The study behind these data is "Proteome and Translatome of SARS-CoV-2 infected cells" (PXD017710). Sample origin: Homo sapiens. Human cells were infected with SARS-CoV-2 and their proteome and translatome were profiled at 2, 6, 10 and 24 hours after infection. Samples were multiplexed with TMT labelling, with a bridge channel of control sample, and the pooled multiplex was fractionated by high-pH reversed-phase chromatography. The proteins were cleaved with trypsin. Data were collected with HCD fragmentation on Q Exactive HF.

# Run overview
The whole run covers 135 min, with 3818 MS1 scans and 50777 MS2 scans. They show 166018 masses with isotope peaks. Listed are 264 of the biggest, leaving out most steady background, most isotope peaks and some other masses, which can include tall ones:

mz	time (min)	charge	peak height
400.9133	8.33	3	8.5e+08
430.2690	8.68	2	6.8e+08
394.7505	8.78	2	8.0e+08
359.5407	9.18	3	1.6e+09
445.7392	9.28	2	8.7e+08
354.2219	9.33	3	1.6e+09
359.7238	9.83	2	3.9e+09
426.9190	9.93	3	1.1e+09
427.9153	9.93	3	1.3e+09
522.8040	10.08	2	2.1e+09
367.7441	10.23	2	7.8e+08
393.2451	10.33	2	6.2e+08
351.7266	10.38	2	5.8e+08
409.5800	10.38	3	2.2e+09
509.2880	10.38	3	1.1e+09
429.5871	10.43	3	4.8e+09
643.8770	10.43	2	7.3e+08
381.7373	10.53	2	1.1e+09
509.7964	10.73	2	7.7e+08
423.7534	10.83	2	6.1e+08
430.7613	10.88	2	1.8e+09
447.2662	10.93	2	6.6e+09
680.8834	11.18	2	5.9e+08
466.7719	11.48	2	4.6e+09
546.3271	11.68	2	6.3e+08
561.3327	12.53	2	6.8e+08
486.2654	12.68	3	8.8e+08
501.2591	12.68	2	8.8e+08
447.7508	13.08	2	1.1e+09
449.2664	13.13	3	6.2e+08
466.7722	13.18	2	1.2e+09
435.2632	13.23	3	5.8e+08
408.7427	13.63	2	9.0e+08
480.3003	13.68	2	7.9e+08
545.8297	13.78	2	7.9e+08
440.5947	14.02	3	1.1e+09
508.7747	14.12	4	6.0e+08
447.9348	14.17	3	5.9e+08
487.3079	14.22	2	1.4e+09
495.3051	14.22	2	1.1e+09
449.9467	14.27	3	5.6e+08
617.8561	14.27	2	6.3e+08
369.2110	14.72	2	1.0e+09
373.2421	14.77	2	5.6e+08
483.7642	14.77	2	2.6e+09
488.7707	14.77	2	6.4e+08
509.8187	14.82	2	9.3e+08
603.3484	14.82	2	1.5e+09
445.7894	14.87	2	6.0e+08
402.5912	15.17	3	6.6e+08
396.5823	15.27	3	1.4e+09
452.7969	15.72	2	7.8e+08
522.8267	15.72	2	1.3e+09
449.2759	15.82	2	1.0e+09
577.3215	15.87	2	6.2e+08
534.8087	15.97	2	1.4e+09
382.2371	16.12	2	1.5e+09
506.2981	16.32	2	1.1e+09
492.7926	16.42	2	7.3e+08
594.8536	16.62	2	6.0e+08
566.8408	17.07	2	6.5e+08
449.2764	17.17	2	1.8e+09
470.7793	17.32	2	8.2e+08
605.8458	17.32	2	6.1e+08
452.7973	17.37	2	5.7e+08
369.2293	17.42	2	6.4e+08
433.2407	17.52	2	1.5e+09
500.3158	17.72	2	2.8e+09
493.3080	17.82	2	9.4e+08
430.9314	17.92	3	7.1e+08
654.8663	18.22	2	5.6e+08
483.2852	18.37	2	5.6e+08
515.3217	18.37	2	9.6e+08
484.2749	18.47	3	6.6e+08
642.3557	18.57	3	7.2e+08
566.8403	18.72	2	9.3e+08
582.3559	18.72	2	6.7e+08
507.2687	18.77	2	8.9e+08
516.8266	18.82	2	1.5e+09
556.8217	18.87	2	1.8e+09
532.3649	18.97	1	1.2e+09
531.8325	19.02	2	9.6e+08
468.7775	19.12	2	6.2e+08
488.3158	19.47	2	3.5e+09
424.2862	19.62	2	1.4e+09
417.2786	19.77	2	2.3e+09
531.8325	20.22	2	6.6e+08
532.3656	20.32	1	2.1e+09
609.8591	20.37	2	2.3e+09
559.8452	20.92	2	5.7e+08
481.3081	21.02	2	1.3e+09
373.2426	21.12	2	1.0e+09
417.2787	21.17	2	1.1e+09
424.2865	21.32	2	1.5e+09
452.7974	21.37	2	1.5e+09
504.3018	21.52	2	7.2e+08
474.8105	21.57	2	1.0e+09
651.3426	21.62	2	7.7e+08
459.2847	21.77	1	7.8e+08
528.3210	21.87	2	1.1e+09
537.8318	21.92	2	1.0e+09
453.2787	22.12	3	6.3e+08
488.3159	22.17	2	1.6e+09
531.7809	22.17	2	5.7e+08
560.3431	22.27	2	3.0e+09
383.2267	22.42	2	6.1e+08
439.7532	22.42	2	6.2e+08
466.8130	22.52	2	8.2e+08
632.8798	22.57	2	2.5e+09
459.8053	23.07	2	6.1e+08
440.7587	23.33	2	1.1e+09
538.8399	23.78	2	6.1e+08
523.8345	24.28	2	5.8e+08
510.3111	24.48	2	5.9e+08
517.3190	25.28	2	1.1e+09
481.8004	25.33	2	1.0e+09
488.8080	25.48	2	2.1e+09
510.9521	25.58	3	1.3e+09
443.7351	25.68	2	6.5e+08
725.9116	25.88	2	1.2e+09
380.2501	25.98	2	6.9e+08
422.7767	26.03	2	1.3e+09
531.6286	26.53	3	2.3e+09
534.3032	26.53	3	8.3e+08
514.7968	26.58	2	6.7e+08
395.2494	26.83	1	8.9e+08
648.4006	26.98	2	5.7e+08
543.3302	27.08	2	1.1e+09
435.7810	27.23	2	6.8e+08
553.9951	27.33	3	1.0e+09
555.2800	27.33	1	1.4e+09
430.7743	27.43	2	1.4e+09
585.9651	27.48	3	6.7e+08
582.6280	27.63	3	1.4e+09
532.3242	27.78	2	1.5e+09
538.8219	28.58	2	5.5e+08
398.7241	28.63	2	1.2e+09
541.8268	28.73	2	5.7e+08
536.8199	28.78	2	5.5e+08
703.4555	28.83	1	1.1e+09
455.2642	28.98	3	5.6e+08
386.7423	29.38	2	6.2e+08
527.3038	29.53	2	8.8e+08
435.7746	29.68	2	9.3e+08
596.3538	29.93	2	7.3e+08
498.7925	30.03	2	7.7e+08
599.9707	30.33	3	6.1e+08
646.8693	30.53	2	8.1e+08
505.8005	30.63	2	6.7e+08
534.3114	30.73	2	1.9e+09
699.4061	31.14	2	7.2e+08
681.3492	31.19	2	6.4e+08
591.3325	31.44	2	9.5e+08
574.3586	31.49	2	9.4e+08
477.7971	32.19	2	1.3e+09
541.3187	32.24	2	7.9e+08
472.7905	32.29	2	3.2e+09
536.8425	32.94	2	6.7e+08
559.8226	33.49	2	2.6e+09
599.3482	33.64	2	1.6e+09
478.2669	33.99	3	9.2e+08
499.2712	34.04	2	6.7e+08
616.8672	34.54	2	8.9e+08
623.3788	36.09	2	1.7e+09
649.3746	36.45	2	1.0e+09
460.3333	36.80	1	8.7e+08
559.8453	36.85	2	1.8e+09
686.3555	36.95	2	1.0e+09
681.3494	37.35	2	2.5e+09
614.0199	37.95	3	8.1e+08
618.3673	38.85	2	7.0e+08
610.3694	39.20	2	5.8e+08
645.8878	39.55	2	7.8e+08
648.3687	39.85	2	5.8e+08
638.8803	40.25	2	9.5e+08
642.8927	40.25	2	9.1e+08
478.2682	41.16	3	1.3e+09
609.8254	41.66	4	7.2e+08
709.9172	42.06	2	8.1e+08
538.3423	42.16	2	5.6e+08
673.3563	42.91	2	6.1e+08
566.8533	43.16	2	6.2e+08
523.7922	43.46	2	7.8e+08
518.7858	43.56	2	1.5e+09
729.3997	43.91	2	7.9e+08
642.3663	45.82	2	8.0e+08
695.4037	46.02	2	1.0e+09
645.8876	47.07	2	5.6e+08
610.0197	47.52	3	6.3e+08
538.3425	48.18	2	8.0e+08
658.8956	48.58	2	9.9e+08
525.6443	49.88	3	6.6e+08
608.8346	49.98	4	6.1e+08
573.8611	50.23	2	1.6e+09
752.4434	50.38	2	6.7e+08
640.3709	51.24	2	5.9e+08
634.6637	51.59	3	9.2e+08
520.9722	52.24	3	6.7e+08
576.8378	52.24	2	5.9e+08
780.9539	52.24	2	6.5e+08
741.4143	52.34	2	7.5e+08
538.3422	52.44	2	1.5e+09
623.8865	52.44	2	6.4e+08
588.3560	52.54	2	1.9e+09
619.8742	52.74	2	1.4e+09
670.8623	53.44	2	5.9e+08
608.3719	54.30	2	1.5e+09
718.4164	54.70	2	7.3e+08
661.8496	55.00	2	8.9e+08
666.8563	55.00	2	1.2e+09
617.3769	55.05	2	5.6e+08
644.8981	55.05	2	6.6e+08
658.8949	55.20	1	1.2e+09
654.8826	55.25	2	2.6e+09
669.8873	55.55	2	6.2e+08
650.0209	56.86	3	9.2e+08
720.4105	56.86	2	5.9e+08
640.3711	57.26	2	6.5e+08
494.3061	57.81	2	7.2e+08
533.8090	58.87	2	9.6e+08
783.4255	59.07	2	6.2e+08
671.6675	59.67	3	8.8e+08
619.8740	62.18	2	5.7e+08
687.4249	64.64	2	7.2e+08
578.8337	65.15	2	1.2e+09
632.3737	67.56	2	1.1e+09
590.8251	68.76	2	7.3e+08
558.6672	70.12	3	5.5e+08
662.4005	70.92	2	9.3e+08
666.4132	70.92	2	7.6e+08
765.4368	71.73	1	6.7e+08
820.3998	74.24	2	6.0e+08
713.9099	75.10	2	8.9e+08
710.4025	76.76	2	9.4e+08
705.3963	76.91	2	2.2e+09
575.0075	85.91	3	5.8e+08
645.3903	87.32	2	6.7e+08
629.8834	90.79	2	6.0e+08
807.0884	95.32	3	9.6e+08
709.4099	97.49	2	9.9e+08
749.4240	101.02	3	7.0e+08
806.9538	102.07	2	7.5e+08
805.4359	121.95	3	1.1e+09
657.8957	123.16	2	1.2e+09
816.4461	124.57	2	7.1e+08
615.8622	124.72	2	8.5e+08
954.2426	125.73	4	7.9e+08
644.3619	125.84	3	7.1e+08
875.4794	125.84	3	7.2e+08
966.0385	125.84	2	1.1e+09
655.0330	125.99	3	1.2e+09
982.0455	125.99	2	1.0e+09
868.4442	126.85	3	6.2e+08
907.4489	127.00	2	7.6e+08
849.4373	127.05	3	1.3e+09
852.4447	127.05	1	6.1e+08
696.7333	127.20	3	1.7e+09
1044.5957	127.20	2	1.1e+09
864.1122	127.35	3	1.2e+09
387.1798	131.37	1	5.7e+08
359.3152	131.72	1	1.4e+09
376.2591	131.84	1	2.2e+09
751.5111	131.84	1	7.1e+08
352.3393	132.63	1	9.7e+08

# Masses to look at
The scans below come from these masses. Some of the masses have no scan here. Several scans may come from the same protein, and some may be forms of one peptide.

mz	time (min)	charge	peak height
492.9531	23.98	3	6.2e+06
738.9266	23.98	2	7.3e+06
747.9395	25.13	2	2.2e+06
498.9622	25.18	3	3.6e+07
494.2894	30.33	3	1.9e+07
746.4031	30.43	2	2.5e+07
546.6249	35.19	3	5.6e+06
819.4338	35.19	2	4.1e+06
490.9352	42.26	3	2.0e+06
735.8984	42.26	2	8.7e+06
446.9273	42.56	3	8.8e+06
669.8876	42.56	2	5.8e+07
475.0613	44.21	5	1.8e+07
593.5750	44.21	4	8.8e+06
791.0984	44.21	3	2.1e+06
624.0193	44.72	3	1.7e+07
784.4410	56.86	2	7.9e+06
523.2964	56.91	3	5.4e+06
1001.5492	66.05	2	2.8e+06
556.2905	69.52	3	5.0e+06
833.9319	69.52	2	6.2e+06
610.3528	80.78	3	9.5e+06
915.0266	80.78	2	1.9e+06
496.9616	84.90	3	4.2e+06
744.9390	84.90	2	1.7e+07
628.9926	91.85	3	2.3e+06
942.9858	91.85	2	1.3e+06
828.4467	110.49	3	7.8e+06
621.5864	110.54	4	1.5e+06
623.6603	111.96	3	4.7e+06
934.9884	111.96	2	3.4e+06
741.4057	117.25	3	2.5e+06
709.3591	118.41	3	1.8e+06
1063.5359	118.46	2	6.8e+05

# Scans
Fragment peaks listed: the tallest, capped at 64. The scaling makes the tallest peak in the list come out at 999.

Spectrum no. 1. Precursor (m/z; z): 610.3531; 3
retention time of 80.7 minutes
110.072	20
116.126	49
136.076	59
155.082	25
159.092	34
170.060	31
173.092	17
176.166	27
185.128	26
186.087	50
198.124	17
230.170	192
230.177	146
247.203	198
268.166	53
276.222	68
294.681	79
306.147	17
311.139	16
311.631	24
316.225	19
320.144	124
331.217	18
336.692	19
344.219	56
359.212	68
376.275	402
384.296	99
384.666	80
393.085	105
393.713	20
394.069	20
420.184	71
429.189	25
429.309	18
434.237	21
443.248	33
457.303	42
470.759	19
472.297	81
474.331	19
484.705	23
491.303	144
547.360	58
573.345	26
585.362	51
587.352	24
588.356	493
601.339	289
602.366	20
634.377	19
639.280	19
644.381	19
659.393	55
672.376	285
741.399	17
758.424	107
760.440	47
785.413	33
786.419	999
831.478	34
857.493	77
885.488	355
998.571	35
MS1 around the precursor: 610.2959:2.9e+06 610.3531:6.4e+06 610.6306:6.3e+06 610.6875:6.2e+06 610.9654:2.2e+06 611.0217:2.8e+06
What each peak is: internal-AT-H2O 155.08, internal-AT 173.09, internal-LA 185.13, internal-AN 186.09, whole tag 230.17, y3(2+) 294.68, a1 331.22, b1 359.21, y1 376.28, b2 472.30, y2 491.30, a3 573.35, y3 588.36, b3 601.34, a4 644.38, y4 659.39, b4 672.38, a5 758.42, y5 760.44, b5 786.42, y6 831.48, a6 857.49, b6 885.49, b7 998.57
Ranking:
1. (tmt)-ELEANVLATAPDK(tmt), 0.99

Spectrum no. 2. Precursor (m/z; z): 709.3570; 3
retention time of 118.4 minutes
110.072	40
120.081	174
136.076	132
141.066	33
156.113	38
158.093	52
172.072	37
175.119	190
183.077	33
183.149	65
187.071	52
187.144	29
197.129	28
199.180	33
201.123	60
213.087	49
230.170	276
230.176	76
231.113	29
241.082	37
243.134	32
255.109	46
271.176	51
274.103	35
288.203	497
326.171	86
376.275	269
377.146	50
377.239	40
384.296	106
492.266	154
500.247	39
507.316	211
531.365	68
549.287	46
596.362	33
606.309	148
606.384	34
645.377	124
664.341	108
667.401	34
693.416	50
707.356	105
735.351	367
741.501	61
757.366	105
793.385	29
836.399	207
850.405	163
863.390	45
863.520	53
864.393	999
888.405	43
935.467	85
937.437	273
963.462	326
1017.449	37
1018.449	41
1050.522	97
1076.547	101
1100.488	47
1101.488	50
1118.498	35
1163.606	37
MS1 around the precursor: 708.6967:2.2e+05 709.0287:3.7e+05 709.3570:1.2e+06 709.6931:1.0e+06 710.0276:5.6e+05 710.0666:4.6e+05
What each peak is: immonium F 120.08, y1-NH3 158.09, y1 175.12, internal-GE 187.07, internal-IS 201.12, whole tag 230.17, y2-NH3 271.18, internal-SGE 274.10, y2 288.20, internal-FND 377.15, b1 377.24, b2 492.27, y4-NH3 500.25, b3 549.29, b4 606.31, y5 664.34, a5 707.36, b5 735.35, y6 793.39, a6 836.40, y7 850.41, b6 864.39, a7 935.47, y8 937.44, b7 963.46, y9 1050.52, b8 1076.55, y10 1163.61
Ranking:
1. (tmt)-FDGGEEVLISGEFNDLR, 0.99

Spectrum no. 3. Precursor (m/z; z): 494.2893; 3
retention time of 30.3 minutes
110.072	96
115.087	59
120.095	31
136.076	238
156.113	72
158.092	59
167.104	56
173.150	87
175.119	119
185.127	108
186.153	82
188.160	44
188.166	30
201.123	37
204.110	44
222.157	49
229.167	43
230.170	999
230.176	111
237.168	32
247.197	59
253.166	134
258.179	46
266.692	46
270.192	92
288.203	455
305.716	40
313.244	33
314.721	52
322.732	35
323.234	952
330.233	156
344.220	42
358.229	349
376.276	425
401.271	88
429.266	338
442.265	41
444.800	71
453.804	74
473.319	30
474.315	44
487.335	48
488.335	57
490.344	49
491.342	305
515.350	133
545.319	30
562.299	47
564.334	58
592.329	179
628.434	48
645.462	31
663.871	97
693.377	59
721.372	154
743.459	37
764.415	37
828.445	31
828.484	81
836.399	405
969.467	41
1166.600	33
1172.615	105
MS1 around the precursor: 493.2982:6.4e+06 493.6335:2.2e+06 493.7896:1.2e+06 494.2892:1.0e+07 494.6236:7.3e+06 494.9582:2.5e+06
What each peak is: immonium Y 136.08, whole tag 230.17, y2-NH3(2+) 258.18, y2(2+) 266.69, internal-LR 270.19, y3-NH3(2+) 314.72, y3(2+) 323.23, a1 330.23, b1 358.23, y1 376.28, a2 401.27, b2 429.27, y2-NH3 515.35, a3 564.33, b3 592.33, y3-NH3 628.43, y3 645.46, a4 693.38, b4 721.37, y4-NH3 743.46, b5 836.40
Ranking:
1. (tmt)-QAYEDLRK(tmt), 0.99

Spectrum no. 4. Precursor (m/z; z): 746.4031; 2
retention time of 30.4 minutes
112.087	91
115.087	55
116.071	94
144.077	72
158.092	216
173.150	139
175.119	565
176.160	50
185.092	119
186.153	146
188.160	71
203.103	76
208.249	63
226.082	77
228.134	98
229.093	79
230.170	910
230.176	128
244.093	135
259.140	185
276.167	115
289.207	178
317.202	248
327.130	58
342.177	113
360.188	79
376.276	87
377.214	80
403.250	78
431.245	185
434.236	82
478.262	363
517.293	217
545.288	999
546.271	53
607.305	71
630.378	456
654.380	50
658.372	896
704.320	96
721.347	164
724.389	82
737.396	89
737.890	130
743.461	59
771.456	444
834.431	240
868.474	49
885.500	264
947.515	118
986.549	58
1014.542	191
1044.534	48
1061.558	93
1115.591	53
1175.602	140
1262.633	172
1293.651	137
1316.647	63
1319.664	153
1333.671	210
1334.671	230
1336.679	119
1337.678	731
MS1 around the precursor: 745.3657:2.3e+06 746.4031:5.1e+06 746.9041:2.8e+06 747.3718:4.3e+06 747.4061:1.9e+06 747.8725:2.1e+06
What each peak is: immonium R-NH3 112.09, y1-NH3 158.09, y1 175.12, internal-TT-H2O 185.09, internal-TT 203.10, internal-NE-H2O 226.08, internal-NI 228.13, internal-NN 229.09, whole tag 230.17, internal-NE 244.09, y2-NH3 259.14, y2 276.17, a1 289.21, b1 317.20, internal-NNI 342.18, y3-NH3 360.19, y3 377.21, a2 403.25, b2 431.25, y4 478.26, a3 517.29, b3 545.29, y5 607.31, a4 630.38, b4 658.37, y6-NH3 704.32, y6 721.35, prec-H2O(2+) 737.40, prec-NH3(2+) 737.89, a5 743.46, b5 771.46, y7 834.43, b6-NH3 868.47, b6 885.50, y8 947.52, a7 986.55, b7 1014.54, y9-NH3 1044.53, y9 1061.56, b8 1115.59, y10 1175.60
Ranking:
1. (tmt)-SNNIINETTTR, 0.99

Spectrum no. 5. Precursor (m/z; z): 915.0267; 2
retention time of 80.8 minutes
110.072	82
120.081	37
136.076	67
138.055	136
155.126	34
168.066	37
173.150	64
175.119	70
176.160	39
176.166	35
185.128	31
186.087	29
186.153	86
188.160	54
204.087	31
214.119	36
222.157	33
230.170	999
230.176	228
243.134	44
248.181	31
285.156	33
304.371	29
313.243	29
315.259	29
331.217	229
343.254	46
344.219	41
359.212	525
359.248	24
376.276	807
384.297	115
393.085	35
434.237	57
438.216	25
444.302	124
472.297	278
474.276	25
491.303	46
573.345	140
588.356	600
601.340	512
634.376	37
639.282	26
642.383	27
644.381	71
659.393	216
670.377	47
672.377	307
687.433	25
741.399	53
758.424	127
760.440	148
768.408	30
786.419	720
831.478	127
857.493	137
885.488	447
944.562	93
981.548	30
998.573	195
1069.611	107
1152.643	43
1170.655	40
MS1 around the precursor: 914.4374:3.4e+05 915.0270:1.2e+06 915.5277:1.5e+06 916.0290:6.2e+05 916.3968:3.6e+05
Same neutral mass as scan 1, in a different charge state and at about the same time. Shared peaks include scan 1's b6, b7, y1, y2, y3, y4, y5 and y6.
What each peak is: internal-LA 185.13, internal-AN 186.09, internal-NV 214.12, whole tag 230.17, internal-LE 243.13, internal-ANV 285.16, a1 331.22, b1 359.21, y1-NH3 359.25, y1 376.28, a2 444.30, b2 472.30, y2-NH3 474.28, y2 491.30, a3 573.35, y3 588.36, b3 601.34, a4 644.38, y4 659.39, y11-H2O(2+) 670.38, b4 672.38, a5 758.42, y5 760.44, b5-H2O 768.41, b5 786.42, y6 831.48, a6 857.49, b6 885.49, y7 944.56, b7-NH3 981.55, b7 998.57, b8 1069.61, b9-H2O 1152.64, b9 1170.66
Ranking:
1. (tmt)-ELEANVLATAPDK(tmt), 0.99

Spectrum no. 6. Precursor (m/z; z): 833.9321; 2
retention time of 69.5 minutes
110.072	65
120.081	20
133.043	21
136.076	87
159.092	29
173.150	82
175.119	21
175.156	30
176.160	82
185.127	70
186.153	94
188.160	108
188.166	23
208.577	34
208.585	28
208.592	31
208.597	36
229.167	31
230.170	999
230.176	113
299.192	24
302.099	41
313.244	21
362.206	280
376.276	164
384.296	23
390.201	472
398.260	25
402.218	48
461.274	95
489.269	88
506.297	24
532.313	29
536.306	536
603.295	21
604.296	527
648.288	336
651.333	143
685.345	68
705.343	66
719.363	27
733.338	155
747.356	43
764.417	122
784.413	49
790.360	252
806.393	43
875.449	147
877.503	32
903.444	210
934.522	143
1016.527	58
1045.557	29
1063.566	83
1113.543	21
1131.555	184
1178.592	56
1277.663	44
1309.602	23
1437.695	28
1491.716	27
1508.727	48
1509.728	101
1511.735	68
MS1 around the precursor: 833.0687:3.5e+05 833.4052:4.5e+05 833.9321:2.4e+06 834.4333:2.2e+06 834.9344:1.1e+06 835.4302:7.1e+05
What each peak is: immonium C(cam) 133.04, whole tag 230.17, internal-DEG 302.10, a1 362.21, y1 376.28, b1 390.20, a2 461.27, b2 489.27, y2 536.31, b3 604.30, y3 651.33, a4 705.34, b4 733.34, y4 764.42, b5 790.36, a6 875.45, y5 877.50, b6 903.44, y6 934.52, b7 1016.53, y7-H2O 1045.56, y7 1063.57, b8-H2O 1113.54, b8 1131.56, y8 1178.59, y9 1277.66
Ranking:
1. (tmt)-C(cam)VDEGLLDC(cam)K(tmt), 0.99

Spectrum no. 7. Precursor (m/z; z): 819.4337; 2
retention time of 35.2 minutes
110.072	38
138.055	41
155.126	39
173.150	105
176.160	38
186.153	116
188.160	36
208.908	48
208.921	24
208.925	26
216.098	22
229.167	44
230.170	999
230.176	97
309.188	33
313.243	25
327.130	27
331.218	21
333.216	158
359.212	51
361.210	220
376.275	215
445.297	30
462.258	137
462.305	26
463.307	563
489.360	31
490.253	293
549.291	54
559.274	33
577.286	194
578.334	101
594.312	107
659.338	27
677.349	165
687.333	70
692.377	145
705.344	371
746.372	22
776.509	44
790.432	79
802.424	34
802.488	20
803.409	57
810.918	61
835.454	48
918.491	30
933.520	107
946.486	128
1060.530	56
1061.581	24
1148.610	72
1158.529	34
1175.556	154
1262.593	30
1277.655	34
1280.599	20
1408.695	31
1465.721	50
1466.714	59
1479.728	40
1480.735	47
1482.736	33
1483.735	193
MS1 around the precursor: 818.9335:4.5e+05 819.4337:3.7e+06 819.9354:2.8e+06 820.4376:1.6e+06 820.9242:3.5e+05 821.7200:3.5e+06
What each peak is: internal-SQ 216.10, whole tag 230.17, a1 333.22, b1 361.21, y1 376.28, y2-H2O 445.30, a2 462.26, y2 463.31, b2 490.25, a3 549.29, b3-H2O 559.27, b3 577.29, y3 578.33, a4 677.35, b4-H2O 687.33, y4 692.38, b4 705.34, y5-H2O 802.42, y5-NH3 803.41, prec-NH3(2+) 810.92, a6 918.49, y6 933.52, b6 946.49, b7 1060.53, y7 1061.58, y8 1148.61, b8-NH3 1158.53, b8 1175.56, b9 1262.59, y9 1277.66
Ranking:
1. (tmt)-MESQLQNDSK(tmt), 0.99

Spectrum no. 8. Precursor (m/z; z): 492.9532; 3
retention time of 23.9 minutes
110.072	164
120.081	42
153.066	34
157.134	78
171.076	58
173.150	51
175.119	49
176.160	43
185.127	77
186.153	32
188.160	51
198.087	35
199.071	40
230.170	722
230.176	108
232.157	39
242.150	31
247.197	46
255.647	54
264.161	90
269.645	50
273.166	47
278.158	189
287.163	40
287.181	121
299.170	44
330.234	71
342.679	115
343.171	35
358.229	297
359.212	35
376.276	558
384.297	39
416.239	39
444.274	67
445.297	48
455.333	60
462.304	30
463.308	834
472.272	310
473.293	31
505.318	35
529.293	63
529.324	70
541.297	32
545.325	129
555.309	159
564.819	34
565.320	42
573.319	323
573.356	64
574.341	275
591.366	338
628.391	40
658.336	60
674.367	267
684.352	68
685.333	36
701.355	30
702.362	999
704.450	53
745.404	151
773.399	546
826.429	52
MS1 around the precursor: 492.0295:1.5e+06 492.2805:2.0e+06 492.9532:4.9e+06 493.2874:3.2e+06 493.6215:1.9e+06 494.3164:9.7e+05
What each peak is: internal-AL-CO 157.13, internal-AL 185.13, whole tag 230.17, y2(2+) 232.16, internal-LQ 242.15, y3-H2O(2+) 287.18, a1 330.23, b1 358.23, y1 376.28, a2 444.27, y2-H2O 445.30, y2 463.31, b2 472.27, a3 545.33, b3-H2O 555.31, b3 573.32, y3-H2O 573.36, y3-NH3 574.34, y3 591.37, a4 674.37, b4-H2O 684.35, b4-NH3 685.33, b4 702.36, y4 704.45, a5 745.40, b5 773.40
Ranking:
1. (tmt)-QNTEALQSK(tmt), 0.99

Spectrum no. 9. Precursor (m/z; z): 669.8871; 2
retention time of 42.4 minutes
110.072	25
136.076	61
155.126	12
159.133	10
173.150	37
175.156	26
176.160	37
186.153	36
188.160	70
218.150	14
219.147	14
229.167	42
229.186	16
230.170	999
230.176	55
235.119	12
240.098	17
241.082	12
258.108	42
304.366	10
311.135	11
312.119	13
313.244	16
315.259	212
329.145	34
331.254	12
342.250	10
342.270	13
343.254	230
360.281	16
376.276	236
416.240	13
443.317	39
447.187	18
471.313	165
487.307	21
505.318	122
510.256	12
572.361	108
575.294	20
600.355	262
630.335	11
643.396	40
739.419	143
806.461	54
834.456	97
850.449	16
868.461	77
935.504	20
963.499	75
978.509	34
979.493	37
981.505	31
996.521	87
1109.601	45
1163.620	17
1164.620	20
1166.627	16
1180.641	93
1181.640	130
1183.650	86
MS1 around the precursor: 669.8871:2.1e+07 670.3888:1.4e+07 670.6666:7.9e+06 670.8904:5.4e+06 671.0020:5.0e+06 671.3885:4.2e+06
What each peak is: immonium Y 136.08, whole tag 230.17, internal-QE-H2O 240.10, internal-QE 258.11, internal-QEA-H2O 311.14, a1 315.26, internal-QEA 329.15, b1 343.25, y1 376.28, a2 443.32, b2 471.31, y2-H2O 487.31, y2 505.32, a3 572.36, b3 600.36, y4 739.42, a5 806.46, b5 834.46, y5-H2O 850.45, y5 868.46, a6 935.50, b6 963.50, y6-H2O 978.51, y6-NH3 979.49, y6 996.52
Ranking:
1. (tmt)-IQEAYEK(tmt), 0.98

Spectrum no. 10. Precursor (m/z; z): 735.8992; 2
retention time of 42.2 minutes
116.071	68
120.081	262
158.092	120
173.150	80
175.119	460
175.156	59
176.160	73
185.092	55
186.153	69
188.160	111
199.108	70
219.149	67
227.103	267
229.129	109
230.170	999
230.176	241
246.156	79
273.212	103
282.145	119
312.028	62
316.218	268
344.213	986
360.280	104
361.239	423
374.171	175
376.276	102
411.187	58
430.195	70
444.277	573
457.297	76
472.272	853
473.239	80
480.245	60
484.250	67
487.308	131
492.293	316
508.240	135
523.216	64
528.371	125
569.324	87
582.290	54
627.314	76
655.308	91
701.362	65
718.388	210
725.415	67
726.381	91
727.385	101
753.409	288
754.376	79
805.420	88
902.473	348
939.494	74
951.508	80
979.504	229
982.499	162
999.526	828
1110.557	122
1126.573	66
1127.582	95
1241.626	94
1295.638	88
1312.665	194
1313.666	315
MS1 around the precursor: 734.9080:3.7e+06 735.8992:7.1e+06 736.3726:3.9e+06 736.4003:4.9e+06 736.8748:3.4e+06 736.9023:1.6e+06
What each peak is: immonium F 120.08, y1-NH3 158.09, y1 175.12, internal-PS 185.09, internal-PE-CO 199.11, internal-PE 227.10, y2-NH3 229.13, whole tag 230.17, y2 246.16, internal-PPS 282.15, a1 316.22, b1 344.21, internal-PEF 374.17, internal-PSPE 411.19, a2 444.28, b2 472.27, internal-PEFV 473.24, y4 492.29, internal-PPSPE 508.24, b3 569.32, internal-PPSPEF 655.31, y6-NH3 701.36, y6 718.39, a5 725.42, prec-NH3(2+) 727.39, b5 753.41, y7 805.42, y8 902.47, a7 951.51, b7 979.50, y9-NH3 982.50, y9 999.53, y10-NH3 1110.56, b8 1126.57, y10 1127.58
Ranking:
1. (tmt)-NQPPSPEFVAR, 0.99

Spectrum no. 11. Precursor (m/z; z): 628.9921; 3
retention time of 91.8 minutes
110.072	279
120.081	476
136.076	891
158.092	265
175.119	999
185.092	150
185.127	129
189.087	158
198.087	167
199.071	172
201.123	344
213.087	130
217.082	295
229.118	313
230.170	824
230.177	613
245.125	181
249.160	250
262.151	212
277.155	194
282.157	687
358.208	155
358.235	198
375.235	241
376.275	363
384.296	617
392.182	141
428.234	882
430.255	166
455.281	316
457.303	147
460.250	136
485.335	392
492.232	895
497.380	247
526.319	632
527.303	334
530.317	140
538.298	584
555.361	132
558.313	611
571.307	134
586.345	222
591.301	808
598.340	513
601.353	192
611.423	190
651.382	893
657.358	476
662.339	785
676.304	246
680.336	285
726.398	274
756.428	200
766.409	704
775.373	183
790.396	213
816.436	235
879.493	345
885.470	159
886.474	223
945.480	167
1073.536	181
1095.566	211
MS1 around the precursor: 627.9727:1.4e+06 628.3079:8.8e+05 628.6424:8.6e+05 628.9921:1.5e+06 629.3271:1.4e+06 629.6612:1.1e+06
What each peak is: immonium Y 136.08, y1-NH3 158.09, y1 175.12, whole tag 230.17, y2-NH3 245.13, y2 262.15, y3-NH3 358.21, y3 375.24, internal-DIY 392.18, b2-CH4SO 428.23, b2 492.23, b3-CH4SO 527.30, y4 538.30, b3 591.30, b4-CH4SO 598.34, y5 651.38, b4 662.34, b5-CH4SO 726.40, y6 766.41, b5 790.40, y7 879.49, y9 1095.57
Ranking:
1. (tmt)-M(ox)DVAQSELDIYLSR, 0.99

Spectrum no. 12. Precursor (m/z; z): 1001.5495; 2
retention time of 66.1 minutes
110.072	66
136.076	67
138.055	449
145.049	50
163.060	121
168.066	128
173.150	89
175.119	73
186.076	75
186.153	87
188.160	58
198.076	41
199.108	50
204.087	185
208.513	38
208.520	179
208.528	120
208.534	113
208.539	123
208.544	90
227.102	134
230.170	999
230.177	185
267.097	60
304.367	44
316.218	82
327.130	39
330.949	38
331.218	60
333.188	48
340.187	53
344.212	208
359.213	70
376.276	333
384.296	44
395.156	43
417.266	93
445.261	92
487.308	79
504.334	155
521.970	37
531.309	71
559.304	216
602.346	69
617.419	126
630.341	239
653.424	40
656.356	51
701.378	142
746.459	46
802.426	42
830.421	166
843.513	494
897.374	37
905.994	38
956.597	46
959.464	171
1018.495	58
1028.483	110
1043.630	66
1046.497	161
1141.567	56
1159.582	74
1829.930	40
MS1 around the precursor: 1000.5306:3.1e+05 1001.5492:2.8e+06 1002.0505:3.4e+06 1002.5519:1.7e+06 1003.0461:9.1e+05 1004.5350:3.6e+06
What each peak is: internal-PE-CO 199.11, internal-PE 227.10, whole tag 230.17, a1 316.22, internal-LPE 340.19, b1 344.21, y1 376.28, a2 417.27, b2 445.26, y2-NH3 487.31, y2 504.33, a3 531.31, b3 559.30, a4 602.35, y3 617.42, b4 630.34, b5 701.38, y4 746.46, a6 802.43, b6 830.42, y5 843.51, y6 956.60, b7 959.46, a8 1018.50, b8-H2O 1028.48, y7 1043.63, b8 1046.50, b9-H2O 1141.57, b9 1159.58
Ranking:
1. (tmt)-NTNAAEESLPEIQK(tmt), 0.99

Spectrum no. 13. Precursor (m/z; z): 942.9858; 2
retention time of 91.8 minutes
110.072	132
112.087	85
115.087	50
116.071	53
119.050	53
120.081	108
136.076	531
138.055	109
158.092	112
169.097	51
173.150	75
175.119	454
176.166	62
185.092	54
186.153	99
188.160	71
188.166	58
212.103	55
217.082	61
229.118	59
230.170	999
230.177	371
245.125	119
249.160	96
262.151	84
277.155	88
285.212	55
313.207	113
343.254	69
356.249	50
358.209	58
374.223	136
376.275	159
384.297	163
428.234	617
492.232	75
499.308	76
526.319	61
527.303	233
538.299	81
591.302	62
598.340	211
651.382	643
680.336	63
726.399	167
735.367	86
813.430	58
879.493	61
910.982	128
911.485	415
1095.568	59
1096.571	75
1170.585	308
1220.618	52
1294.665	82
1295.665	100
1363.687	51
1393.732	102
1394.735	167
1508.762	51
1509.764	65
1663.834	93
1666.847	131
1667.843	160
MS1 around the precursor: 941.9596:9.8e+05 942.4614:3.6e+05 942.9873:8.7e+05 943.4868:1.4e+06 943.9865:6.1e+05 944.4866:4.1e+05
Same neutral mass as scan 11, in a different charge state and at about the same time. The peaks in common include scan 11's b2, b3, y1, y2, y4, y5, y7 and y9.
What each peak is: immonium R-NH3 112.09, immonium Y 136.08, y1-NH3 158.09, y1 175.12, whole tag 230.17, y2-NH3 245.13, y2 262.15, y3-NH3 358.21, b2-CH4SO 428.23, b2 492.23, b3-CH4SO 527.30, y4 538.30, b3 591.30, b4-CH4SO 598.34, y5 651.38, b5-CH4SO 726.40, b6-CH4SO 813.43, y7 879.49, prec-CH4SO(2+) 910.98, y9 1095.57, y9 isotope 1096.57, b9-CH4SO 1170.59, y11 1294.67, y11 isotope 1295.67, y12 1393.73, y12 isotope 1394.74, y13 1508.76, y13 isotope 1509.76
Ranking:
1. (tmt)-M(ox)DVAQSELDIYLSR, 0.99

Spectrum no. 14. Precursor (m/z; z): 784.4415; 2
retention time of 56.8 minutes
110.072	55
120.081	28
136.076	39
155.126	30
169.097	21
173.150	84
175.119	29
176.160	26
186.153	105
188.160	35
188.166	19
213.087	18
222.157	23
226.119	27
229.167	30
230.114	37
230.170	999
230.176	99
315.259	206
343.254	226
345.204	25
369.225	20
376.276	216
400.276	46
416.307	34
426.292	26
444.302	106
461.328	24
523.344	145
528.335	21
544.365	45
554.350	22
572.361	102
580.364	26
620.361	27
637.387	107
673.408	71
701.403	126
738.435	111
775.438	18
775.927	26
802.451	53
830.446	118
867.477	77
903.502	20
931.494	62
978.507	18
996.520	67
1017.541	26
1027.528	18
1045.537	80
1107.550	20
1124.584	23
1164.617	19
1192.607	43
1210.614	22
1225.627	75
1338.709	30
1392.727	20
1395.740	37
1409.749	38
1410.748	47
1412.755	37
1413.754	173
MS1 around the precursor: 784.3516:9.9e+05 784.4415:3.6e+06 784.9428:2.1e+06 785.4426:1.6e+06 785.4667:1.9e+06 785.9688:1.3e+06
What each peak is: immonium F 120.08, internal-TQ 230.11, whole tag 230.17, a1 315.26, b1 343.25, y1 376.28, a2 416.31, b2-H2O 426.29, b2 444.30, y2 523.34, a3 544.37, b3-H2O 554.35, b3 572.36, y3-NH3 620.36, y3 637.39, a4 673.41, b4 701.40, y4 738.44, prec-H2O(2+) 775.44, prec-NH3(2+) 775.93, a5 802.45, b5 830.45, y5 867.48, a6 903.50, b6 931.49, y6-H2O 978.51, y6 996.52, a7 1017.54, b7-H2O 1027.53, b7 1045.54, y7-NH3 1107.55, y7 1124.58, a8 1164.62, b8 1192.61, y8 1225.63
Ranking:
1. (tmt)-LTQEETNFK(tmt), 0.99

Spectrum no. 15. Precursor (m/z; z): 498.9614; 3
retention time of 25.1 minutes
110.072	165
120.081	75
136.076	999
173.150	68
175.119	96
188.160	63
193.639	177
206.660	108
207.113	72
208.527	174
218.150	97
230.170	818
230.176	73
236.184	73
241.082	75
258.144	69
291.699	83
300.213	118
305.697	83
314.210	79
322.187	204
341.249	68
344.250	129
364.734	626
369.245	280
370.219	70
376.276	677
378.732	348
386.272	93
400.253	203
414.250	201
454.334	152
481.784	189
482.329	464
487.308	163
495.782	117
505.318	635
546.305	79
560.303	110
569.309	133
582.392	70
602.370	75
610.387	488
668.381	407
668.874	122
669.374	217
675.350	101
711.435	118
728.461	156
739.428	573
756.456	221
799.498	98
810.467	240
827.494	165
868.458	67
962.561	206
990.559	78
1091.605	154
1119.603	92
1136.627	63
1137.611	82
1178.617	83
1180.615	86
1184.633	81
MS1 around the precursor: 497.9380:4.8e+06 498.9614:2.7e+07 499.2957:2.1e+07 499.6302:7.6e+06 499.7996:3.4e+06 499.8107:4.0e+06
Relative to scan 9, this peptide measures about 156.10 Da heavier. Recurring here: scan 9's y1, y2 and y5. Moved by the same mass: scan 9's b3 to 756.46 (b4 here), b5 to 990.56 (b6 here), b6 to 1119.60 (b7 here).
What each peak is: immonium Y 136.08, b1(2+) 193.64, whole tag 230.17, b3-NH3(2+) 305.70, b3(2+) 314.21, y1 376.28, b4(2+) 378.73, b1 386.27, b5(2+) 414.25, b2-NH3 482.33, y2-H2O 487.31, b6(2+) 495.78, y2 505.32, y7-H2O(2+) 546.31, b7(2+) 560.30, b3-NH3 610.39, y3 668.38, a4 728.46, b4 756.46, a5 799.50, b5-NH3 810.47, b5 827.49, y5 868.46, a6 962.56, b6 990.56, a7 1091.61, b7 1119.60
Ranking:
1. (tmt)-RIQEAYEK(tmt), 0.99

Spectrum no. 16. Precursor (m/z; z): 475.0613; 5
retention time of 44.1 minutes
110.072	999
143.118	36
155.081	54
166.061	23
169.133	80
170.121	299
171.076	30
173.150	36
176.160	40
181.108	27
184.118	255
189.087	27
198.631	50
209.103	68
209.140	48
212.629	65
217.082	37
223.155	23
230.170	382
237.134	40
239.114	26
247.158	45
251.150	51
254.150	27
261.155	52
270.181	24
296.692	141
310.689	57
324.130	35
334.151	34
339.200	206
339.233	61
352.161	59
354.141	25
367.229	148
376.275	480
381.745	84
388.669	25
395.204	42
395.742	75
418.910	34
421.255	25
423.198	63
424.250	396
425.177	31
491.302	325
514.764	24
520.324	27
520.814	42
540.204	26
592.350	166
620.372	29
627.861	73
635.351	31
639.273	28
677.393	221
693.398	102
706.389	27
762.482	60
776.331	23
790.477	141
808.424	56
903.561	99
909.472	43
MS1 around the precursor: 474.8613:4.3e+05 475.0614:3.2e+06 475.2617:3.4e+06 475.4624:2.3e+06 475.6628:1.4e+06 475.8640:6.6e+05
What each peak is: immonium H 110.07, internal-GP 155.08, internal-AH-CO 181.11, b1(2+) 184.12, internal-TD-CO 189.09, internal-AH 209.10, internal-HV-CO 209.14, b2(2+) 212.63, internal-TD 217.08, internal-LH-CO 223.16, whole tag 230.17, internal-HV 237.13, internal-HT 239.11, internal-LH 251.15, internal-GPV 254.15, b3(2+) 261.16, internal-VGL 270.18, b4(2+) 310.69, internal-DAH 324.13, b5(2+) 339.20, a1 339.23, internal-HVD 352.16, internal-HTD 354.14, b1 367.23, y1 376.28, b6(2+) 395.74, b10(3+) 418.91, internal-GLLH 421.26, internal-HVDA 423.20, b2 424.25, internal-DAHT 425.18, y2 491.30, y7-H2O(2+) 514.76, b8(2+) 520.81, y3 592.35, b4 620.37, b10(2+) 627.86, b5 677.39, y4 693.40, a6 762.48, b6 790.48, y5 808.42, b7 903.56, y6 909.47
Ranking:
1. (tmt)-HGPVGLLHVDAHTDTTDK(tmt), 0.99

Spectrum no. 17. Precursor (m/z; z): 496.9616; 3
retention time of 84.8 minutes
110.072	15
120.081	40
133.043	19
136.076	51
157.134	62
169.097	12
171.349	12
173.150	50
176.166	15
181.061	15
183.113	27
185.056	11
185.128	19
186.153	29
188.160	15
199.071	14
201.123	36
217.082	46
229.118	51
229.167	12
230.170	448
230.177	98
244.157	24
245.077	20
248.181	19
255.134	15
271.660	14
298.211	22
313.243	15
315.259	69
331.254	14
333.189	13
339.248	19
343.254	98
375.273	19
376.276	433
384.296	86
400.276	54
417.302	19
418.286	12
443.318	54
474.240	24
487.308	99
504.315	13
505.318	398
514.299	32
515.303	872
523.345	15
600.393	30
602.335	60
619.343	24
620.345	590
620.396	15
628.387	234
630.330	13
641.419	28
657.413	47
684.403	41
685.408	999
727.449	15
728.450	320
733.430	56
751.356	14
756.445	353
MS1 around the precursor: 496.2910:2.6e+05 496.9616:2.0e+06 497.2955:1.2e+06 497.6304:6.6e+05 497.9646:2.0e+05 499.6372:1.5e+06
What each peak is: internal-AI-CO 157.13, internal-AI 185.13, internal-DL-CO 201.12, internal-DE-CO 217.08, internal-DL 229.12, whole tag 230.17, y2-H2O(2+) 244.16, internal-DE 245.08, a1 315.26, b1 343.25, y1 376.28, b2 400.28, a3 487.31, y2 505.32, b3 515.30, a4 600.39, y3-H2O 602.34, y3 620.35, b4 628.39, a5 657.41, b5 685.41, a6 728.45, y4 733.43, b6 756.45
Ranking:
1. (tmt)-LGDLGAIDEK(tmt), 0.99

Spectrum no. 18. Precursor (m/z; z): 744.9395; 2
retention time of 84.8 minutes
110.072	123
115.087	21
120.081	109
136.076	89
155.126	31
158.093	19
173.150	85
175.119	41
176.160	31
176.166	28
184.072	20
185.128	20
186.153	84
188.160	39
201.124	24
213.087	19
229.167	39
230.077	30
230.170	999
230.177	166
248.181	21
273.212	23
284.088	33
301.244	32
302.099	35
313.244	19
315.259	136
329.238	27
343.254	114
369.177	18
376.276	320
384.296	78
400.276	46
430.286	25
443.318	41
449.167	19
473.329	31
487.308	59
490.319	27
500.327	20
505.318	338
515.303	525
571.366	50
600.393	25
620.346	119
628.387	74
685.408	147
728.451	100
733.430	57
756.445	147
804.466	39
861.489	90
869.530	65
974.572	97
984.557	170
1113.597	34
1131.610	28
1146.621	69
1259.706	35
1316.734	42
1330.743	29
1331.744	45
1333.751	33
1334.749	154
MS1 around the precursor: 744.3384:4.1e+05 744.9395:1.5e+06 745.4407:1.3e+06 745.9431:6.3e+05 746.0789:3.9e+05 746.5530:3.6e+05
Same neutral mass as scan 17, at another charge and at about the same time. Shared peaks include that scan's b3, b4, b5, b6, y1, y2, y3 and y4.
What each peak is: internal-AI 185.13, whole tag 230.17, a1 315.26, b1 343.25, y1 376.28, b2 400.28, a3 487.31, y2 505.32, b3 515.30, a4 600.39, y3 620.35, b4 628.39, b5 685.41, a6 728.45, y4 733.43, b6 756.45, y5 804.47, y6 861.49, b7 869.53, y7 974.57, b8 984.56, b9 1113.60, y9 1146.62
Ranking:
1. (tmt)-LGDLGAIDEK(tmt), 0.99

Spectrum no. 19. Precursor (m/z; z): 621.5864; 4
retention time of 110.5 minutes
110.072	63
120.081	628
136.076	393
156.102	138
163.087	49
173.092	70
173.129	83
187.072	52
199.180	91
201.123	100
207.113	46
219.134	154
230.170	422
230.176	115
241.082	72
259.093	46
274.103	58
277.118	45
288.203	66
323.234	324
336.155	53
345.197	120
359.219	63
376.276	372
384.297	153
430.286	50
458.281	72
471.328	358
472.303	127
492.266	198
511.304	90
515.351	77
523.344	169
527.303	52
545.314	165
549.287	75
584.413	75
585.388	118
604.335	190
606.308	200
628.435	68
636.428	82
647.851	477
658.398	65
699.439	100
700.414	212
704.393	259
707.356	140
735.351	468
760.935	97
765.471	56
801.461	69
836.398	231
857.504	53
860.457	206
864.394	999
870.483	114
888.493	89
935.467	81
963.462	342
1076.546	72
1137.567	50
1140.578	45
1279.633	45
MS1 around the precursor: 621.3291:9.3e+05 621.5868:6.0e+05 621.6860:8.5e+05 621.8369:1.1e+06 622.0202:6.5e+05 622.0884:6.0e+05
Compared with scan 2, this peptide measures about 357.27 Da heavier. Recurring here: scan 2's b2, b3, b4, b5, b6, b7 and b8.
What each peak is: immonium F 120.08, internal-IS-CO 173.13, internal-GE 187.07, internal-IS 201.12, whole tag 230.17, internal-EE-H2O 241.08, internal-EE 259.09, internal-SGE 274.10, internal-EF 277.12, y3(2+) 323.23, y1 376.28, b2 492.27, y6(2+) 511.30, y2-NH3 515.35, b3 549.29, y8(2+) 604.34, b4 606.31, y3-NH3 628.44, y9(2+) 647.85, y10(2+) 704.39, a5 707.36, b5 735.35, y11(2+) 760.94, y12-H2O(2+) 801.46, a6 836.40, y5-NH3 857.50, b6 864.39, a7 935.47, b7 963.46, b8 1076.55
Ranking:
1. (tmt)-FDGGEEVLISGEFNDLRK(tmt), 0.99

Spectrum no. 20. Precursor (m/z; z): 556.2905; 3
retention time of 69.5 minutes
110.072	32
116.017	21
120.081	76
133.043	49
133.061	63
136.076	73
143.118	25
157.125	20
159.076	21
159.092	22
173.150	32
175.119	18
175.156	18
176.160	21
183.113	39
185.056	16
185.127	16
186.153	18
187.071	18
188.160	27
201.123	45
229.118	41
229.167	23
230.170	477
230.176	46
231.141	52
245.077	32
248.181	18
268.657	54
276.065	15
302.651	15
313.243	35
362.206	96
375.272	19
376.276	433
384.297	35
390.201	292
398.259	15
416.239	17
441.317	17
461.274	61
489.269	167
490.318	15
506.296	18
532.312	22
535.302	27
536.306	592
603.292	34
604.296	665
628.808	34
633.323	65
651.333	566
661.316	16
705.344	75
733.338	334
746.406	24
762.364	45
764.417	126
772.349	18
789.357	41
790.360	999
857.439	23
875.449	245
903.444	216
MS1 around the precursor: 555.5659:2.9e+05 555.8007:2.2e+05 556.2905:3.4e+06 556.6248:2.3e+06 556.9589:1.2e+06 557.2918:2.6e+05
The same neutral mass as scan 6, in a different charge state and at about the same time. The peaks in common include scan 6's b3, b4, b5, b6, y1, y2, y3 and y4.
What each peak is: immonium C(cam) 133.04, internal-EG-CO 159.08, internal-EG 187.07, internal-LD-CO 201.12, internal-LD 229.12, whole tag 230.17, internal-DE 245.08, y2(2+) 268.66, internal-DC(cam) 276.07, a1 362.21, y1 376.28, b1 390.20, a2 461.27, b2 489.27, y2 536.31, b3 604.30, y3-H2O 633.32, y3 651.33, a4 705.34, b4 733.34, y4-H2O 746.41, a5 762.36, y4 764.42, b5-H2O 772.35, b5 790.36, a6 875.45, b6 903.44
Ranking:
1. (tmt)-C(cam)VDEGLLDC(cam)K(tmt), 0.99

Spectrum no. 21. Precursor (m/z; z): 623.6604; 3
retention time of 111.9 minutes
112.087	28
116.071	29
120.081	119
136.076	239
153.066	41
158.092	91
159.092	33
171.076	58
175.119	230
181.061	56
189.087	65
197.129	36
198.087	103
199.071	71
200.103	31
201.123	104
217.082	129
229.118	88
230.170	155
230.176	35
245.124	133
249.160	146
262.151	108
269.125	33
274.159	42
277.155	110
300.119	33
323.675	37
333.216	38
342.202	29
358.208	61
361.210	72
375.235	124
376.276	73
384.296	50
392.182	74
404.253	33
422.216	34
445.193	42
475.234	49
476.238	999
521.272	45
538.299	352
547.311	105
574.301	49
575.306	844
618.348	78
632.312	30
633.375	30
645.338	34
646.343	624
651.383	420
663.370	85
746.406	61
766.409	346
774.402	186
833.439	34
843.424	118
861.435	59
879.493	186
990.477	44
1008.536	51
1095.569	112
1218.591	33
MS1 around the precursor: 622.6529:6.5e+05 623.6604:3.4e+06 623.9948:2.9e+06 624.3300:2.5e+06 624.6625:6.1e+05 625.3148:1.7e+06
Compared with scan 11, this peptide measures about 16.00 Da lighter. The peaks in common include scan 11's y1, y2, y3, y4, y5, y6, y7 and y9. Moved by the same mass: scan 11's b2 to 476.24, b3 to 575.31, b4 to 646.34, b5 to 774.40.
What each peak is: immonium R-NH3 112.09, immonium Y 136.08, y1-NH3 158.09, y1 175.12, internal-SE-CO 189.09, internal-SE-H2O 199.07, internal-AQ 200.10, internal-LS 201.12, internal-SE 217.08, internal-LD 229.12, whole tag 230.17, y2-NH3 245.12, internal-IY-CO 249.16, y2 262.15, internal-IY 277.16, a1 333.22, internal-LDI 342.20, y3-NH3 358.21, b1 361.21, y3 375.24, internal-DIY 392.18, internal-SELD 445.19, b2 476.24, y4-NH3 521.27, y4 538.30, a3 547.31, b3 575.31, a4 618.35, y5-H2O 633.38, b4 646.34, y5 651.38, a5 746.41, y6 766.41, b5 774.40, a6 833.44, b6-H2O 843.42, b6 861.44, y7 879.49, b7 990.48, y8 1008.54, y9 1095.57, b9 1218.59
Ranking:
1. (tmt)-MDVAQSELDIYLSR, 0.99

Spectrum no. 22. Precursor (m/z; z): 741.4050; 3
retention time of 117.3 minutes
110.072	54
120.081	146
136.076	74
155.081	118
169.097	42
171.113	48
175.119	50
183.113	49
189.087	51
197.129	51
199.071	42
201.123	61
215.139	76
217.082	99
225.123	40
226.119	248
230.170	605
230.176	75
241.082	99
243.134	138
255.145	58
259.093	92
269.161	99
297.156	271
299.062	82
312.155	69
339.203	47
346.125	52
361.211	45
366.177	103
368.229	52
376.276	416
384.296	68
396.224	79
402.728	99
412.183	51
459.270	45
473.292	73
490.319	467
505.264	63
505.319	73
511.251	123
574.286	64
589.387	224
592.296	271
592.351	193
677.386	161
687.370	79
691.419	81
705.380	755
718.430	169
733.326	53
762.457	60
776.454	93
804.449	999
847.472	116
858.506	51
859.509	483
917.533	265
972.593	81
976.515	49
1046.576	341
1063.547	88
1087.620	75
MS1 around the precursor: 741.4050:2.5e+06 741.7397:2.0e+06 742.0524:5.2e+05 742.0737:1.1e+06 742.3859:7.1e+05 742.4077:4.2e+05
What each peak is: internal-SL-H2O 183.11, internal-SE-CO 189.09, internal-SE-H2O 199.07, internal-SL 201.12, internal-IE-CO 215.14, internal-SE 217.08, internal-IE-H2O 225.12, whole tag 230.17, internal-EE-H2O 241.08, internal-IE 243.13, internal-EE 259.09, internal-SEE 346.13, b1 361.21, y1 376.28, y2-NH3 473.29, y2 490.32, b3 505.26, b4-H2O 574.29, y3 589.39, b4 592.30, a5 677.39, b5-H2O 687.37, b5 705.38, y4 718.43, a6 776.45, b6 804.45, y5 847.47, b7 917.53, y6 976.52, b8 1046.58, y7 1063.55
Ranking:
1. (tmt)-MGSSLVIEISEEEVNK(tmt), 0.99

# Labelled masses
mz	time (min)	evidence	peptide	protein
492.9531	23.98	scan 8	(tmt)-QNTEALQSK(tmt)	DECR1
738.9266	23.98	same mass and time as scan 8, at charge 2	(tmt)-QNTEALQSK(tmt)	DECR1
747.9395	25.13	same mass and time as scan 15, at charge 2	(tmt)-RIQEAYEK(tmt)	AGMAT
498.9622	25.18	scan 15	(tmt)-RIQEAYEK(tmt)	AGMAT
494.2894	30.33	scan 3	(tmt)-QAYEDLRK(tmt)	SMC4
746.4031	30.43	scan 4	(tmt)-SNNIINETTTR	SMC4
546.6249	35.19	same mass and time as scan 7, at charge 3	(tmt)-MESQLQNDSK(tmt)	SMC4
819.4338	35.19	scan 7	(tmt)-MESQLQNDSK(tmt)	SMC4
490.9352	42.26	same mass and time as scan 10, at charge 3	(tmt)-NQPPSPEFVAR	AGMAT
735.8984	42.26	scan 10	(tmt)-NQPPSPEFVAR	AGMAT
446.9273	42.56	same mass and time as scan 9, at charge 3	(tmt)-IQEAYEK(tmt)	AGMAT
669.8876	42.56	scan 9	(tmt)-IQEAYEK(tmt)	AGMAT
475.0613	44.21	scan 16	(tmt)-HGPVGLLHVDAHTDTTDK(tmt)	AGMAT
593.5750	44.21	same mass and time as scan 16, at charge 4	(tmt)-HGPVGLLHVDAHTDTTDK(tmt)	AGMAT
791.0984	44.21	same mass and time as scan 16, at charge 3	(tmt)-HGPVGLLHVDAHTDTTDK(tmt)	AGMAT
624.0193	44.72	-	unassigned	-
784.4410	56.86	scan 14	(tmt)-LTQEETNFK(tmt)	SMC4
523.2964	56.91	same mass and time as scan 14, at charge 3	(tmt)-LTQEETNFK(tmt)	SMC4
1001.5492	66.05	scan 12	(tmt)-NTNAAEESLPEIQK(tmt)	SMC4
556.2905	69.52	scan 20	(tmt)-C(cam)VDEGLLDC(cam)K(tmt)	AGMAT
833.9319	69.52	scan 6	(tmt)-C(cam)VDEGLLDC(cam)K(tmt)	AGMAT
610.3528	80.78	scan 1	(tmt)-ELEANVLATAPDK(tmt)	SMC4
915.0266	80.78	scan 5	(tmt)-ELEANVLATAPDK(tmt)	SMC4
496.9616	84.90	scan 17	(tmt)-LGDLGAIDEK(tmt)	SMC4
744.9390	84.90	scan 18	(tmt)-LGDLGAIDEK(tmt)	SMC4
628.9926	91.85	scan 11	(tmt)-M(ox)DVAQSELDIYLSR	SMC4
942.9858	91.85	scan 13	(tmt)-M(ox)DVAQSELDIYLSR	SMC4
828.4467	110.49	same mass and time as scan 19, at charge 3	(tmt)-FDGGEEVLISGEFNDLRK(tmt)	DECR1
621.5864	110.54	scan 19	(tmt)-FDGGEEVLISGEFNDLRK(tmt)	DECR1
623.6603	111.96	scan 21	(tmt)-MDVAQSELDIYLSR	SMC4
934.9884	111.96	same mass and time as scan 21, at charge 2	(tmt)-MDVAQSELDIYLSR	SMC4
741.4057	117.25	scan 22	(tmt)-MGSSLVIEISEEEVNK(tmt)	SMC4
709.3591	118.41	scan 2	(tmt)-FDGGEEVLISGEFNDLR	DECR1
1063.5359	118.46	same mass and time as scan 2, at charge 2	(tmt)-FDGGEEVLISGEFNDLR	DECR1

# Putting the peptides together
- Scans 1, 3, 4, 5, 7, 11, 12, 13, 14, 17, 18, 21 and 22: 9 peptides of Structural maintenance of chromosomes protein 4 (SMC4, Q9NTJ3). These scans cover residues 435-445, 499-512, 565-573, 619-628, 763-788, 841-853, 975-988 and 1122-1129 of its 1288 residues.
- Scans 2, 8 and 19: 3 peptides of 2,4-dienoyl-CoA reductase [(3E)-enoyl-CoA-producing], mitochondrial (DECR1, Q16698). These scans cover residues 34-42 and 299-316 of its 335 residues.
- Scans 6, 9, 10, 15, 16 and 20: 5 peptides of Guanidino acid hydrolase, mitochondrial (AGMAT, Q9BSE5). These scans cover residues 42-52, 140-147, 176-193 and 208-217 of its 352 residues.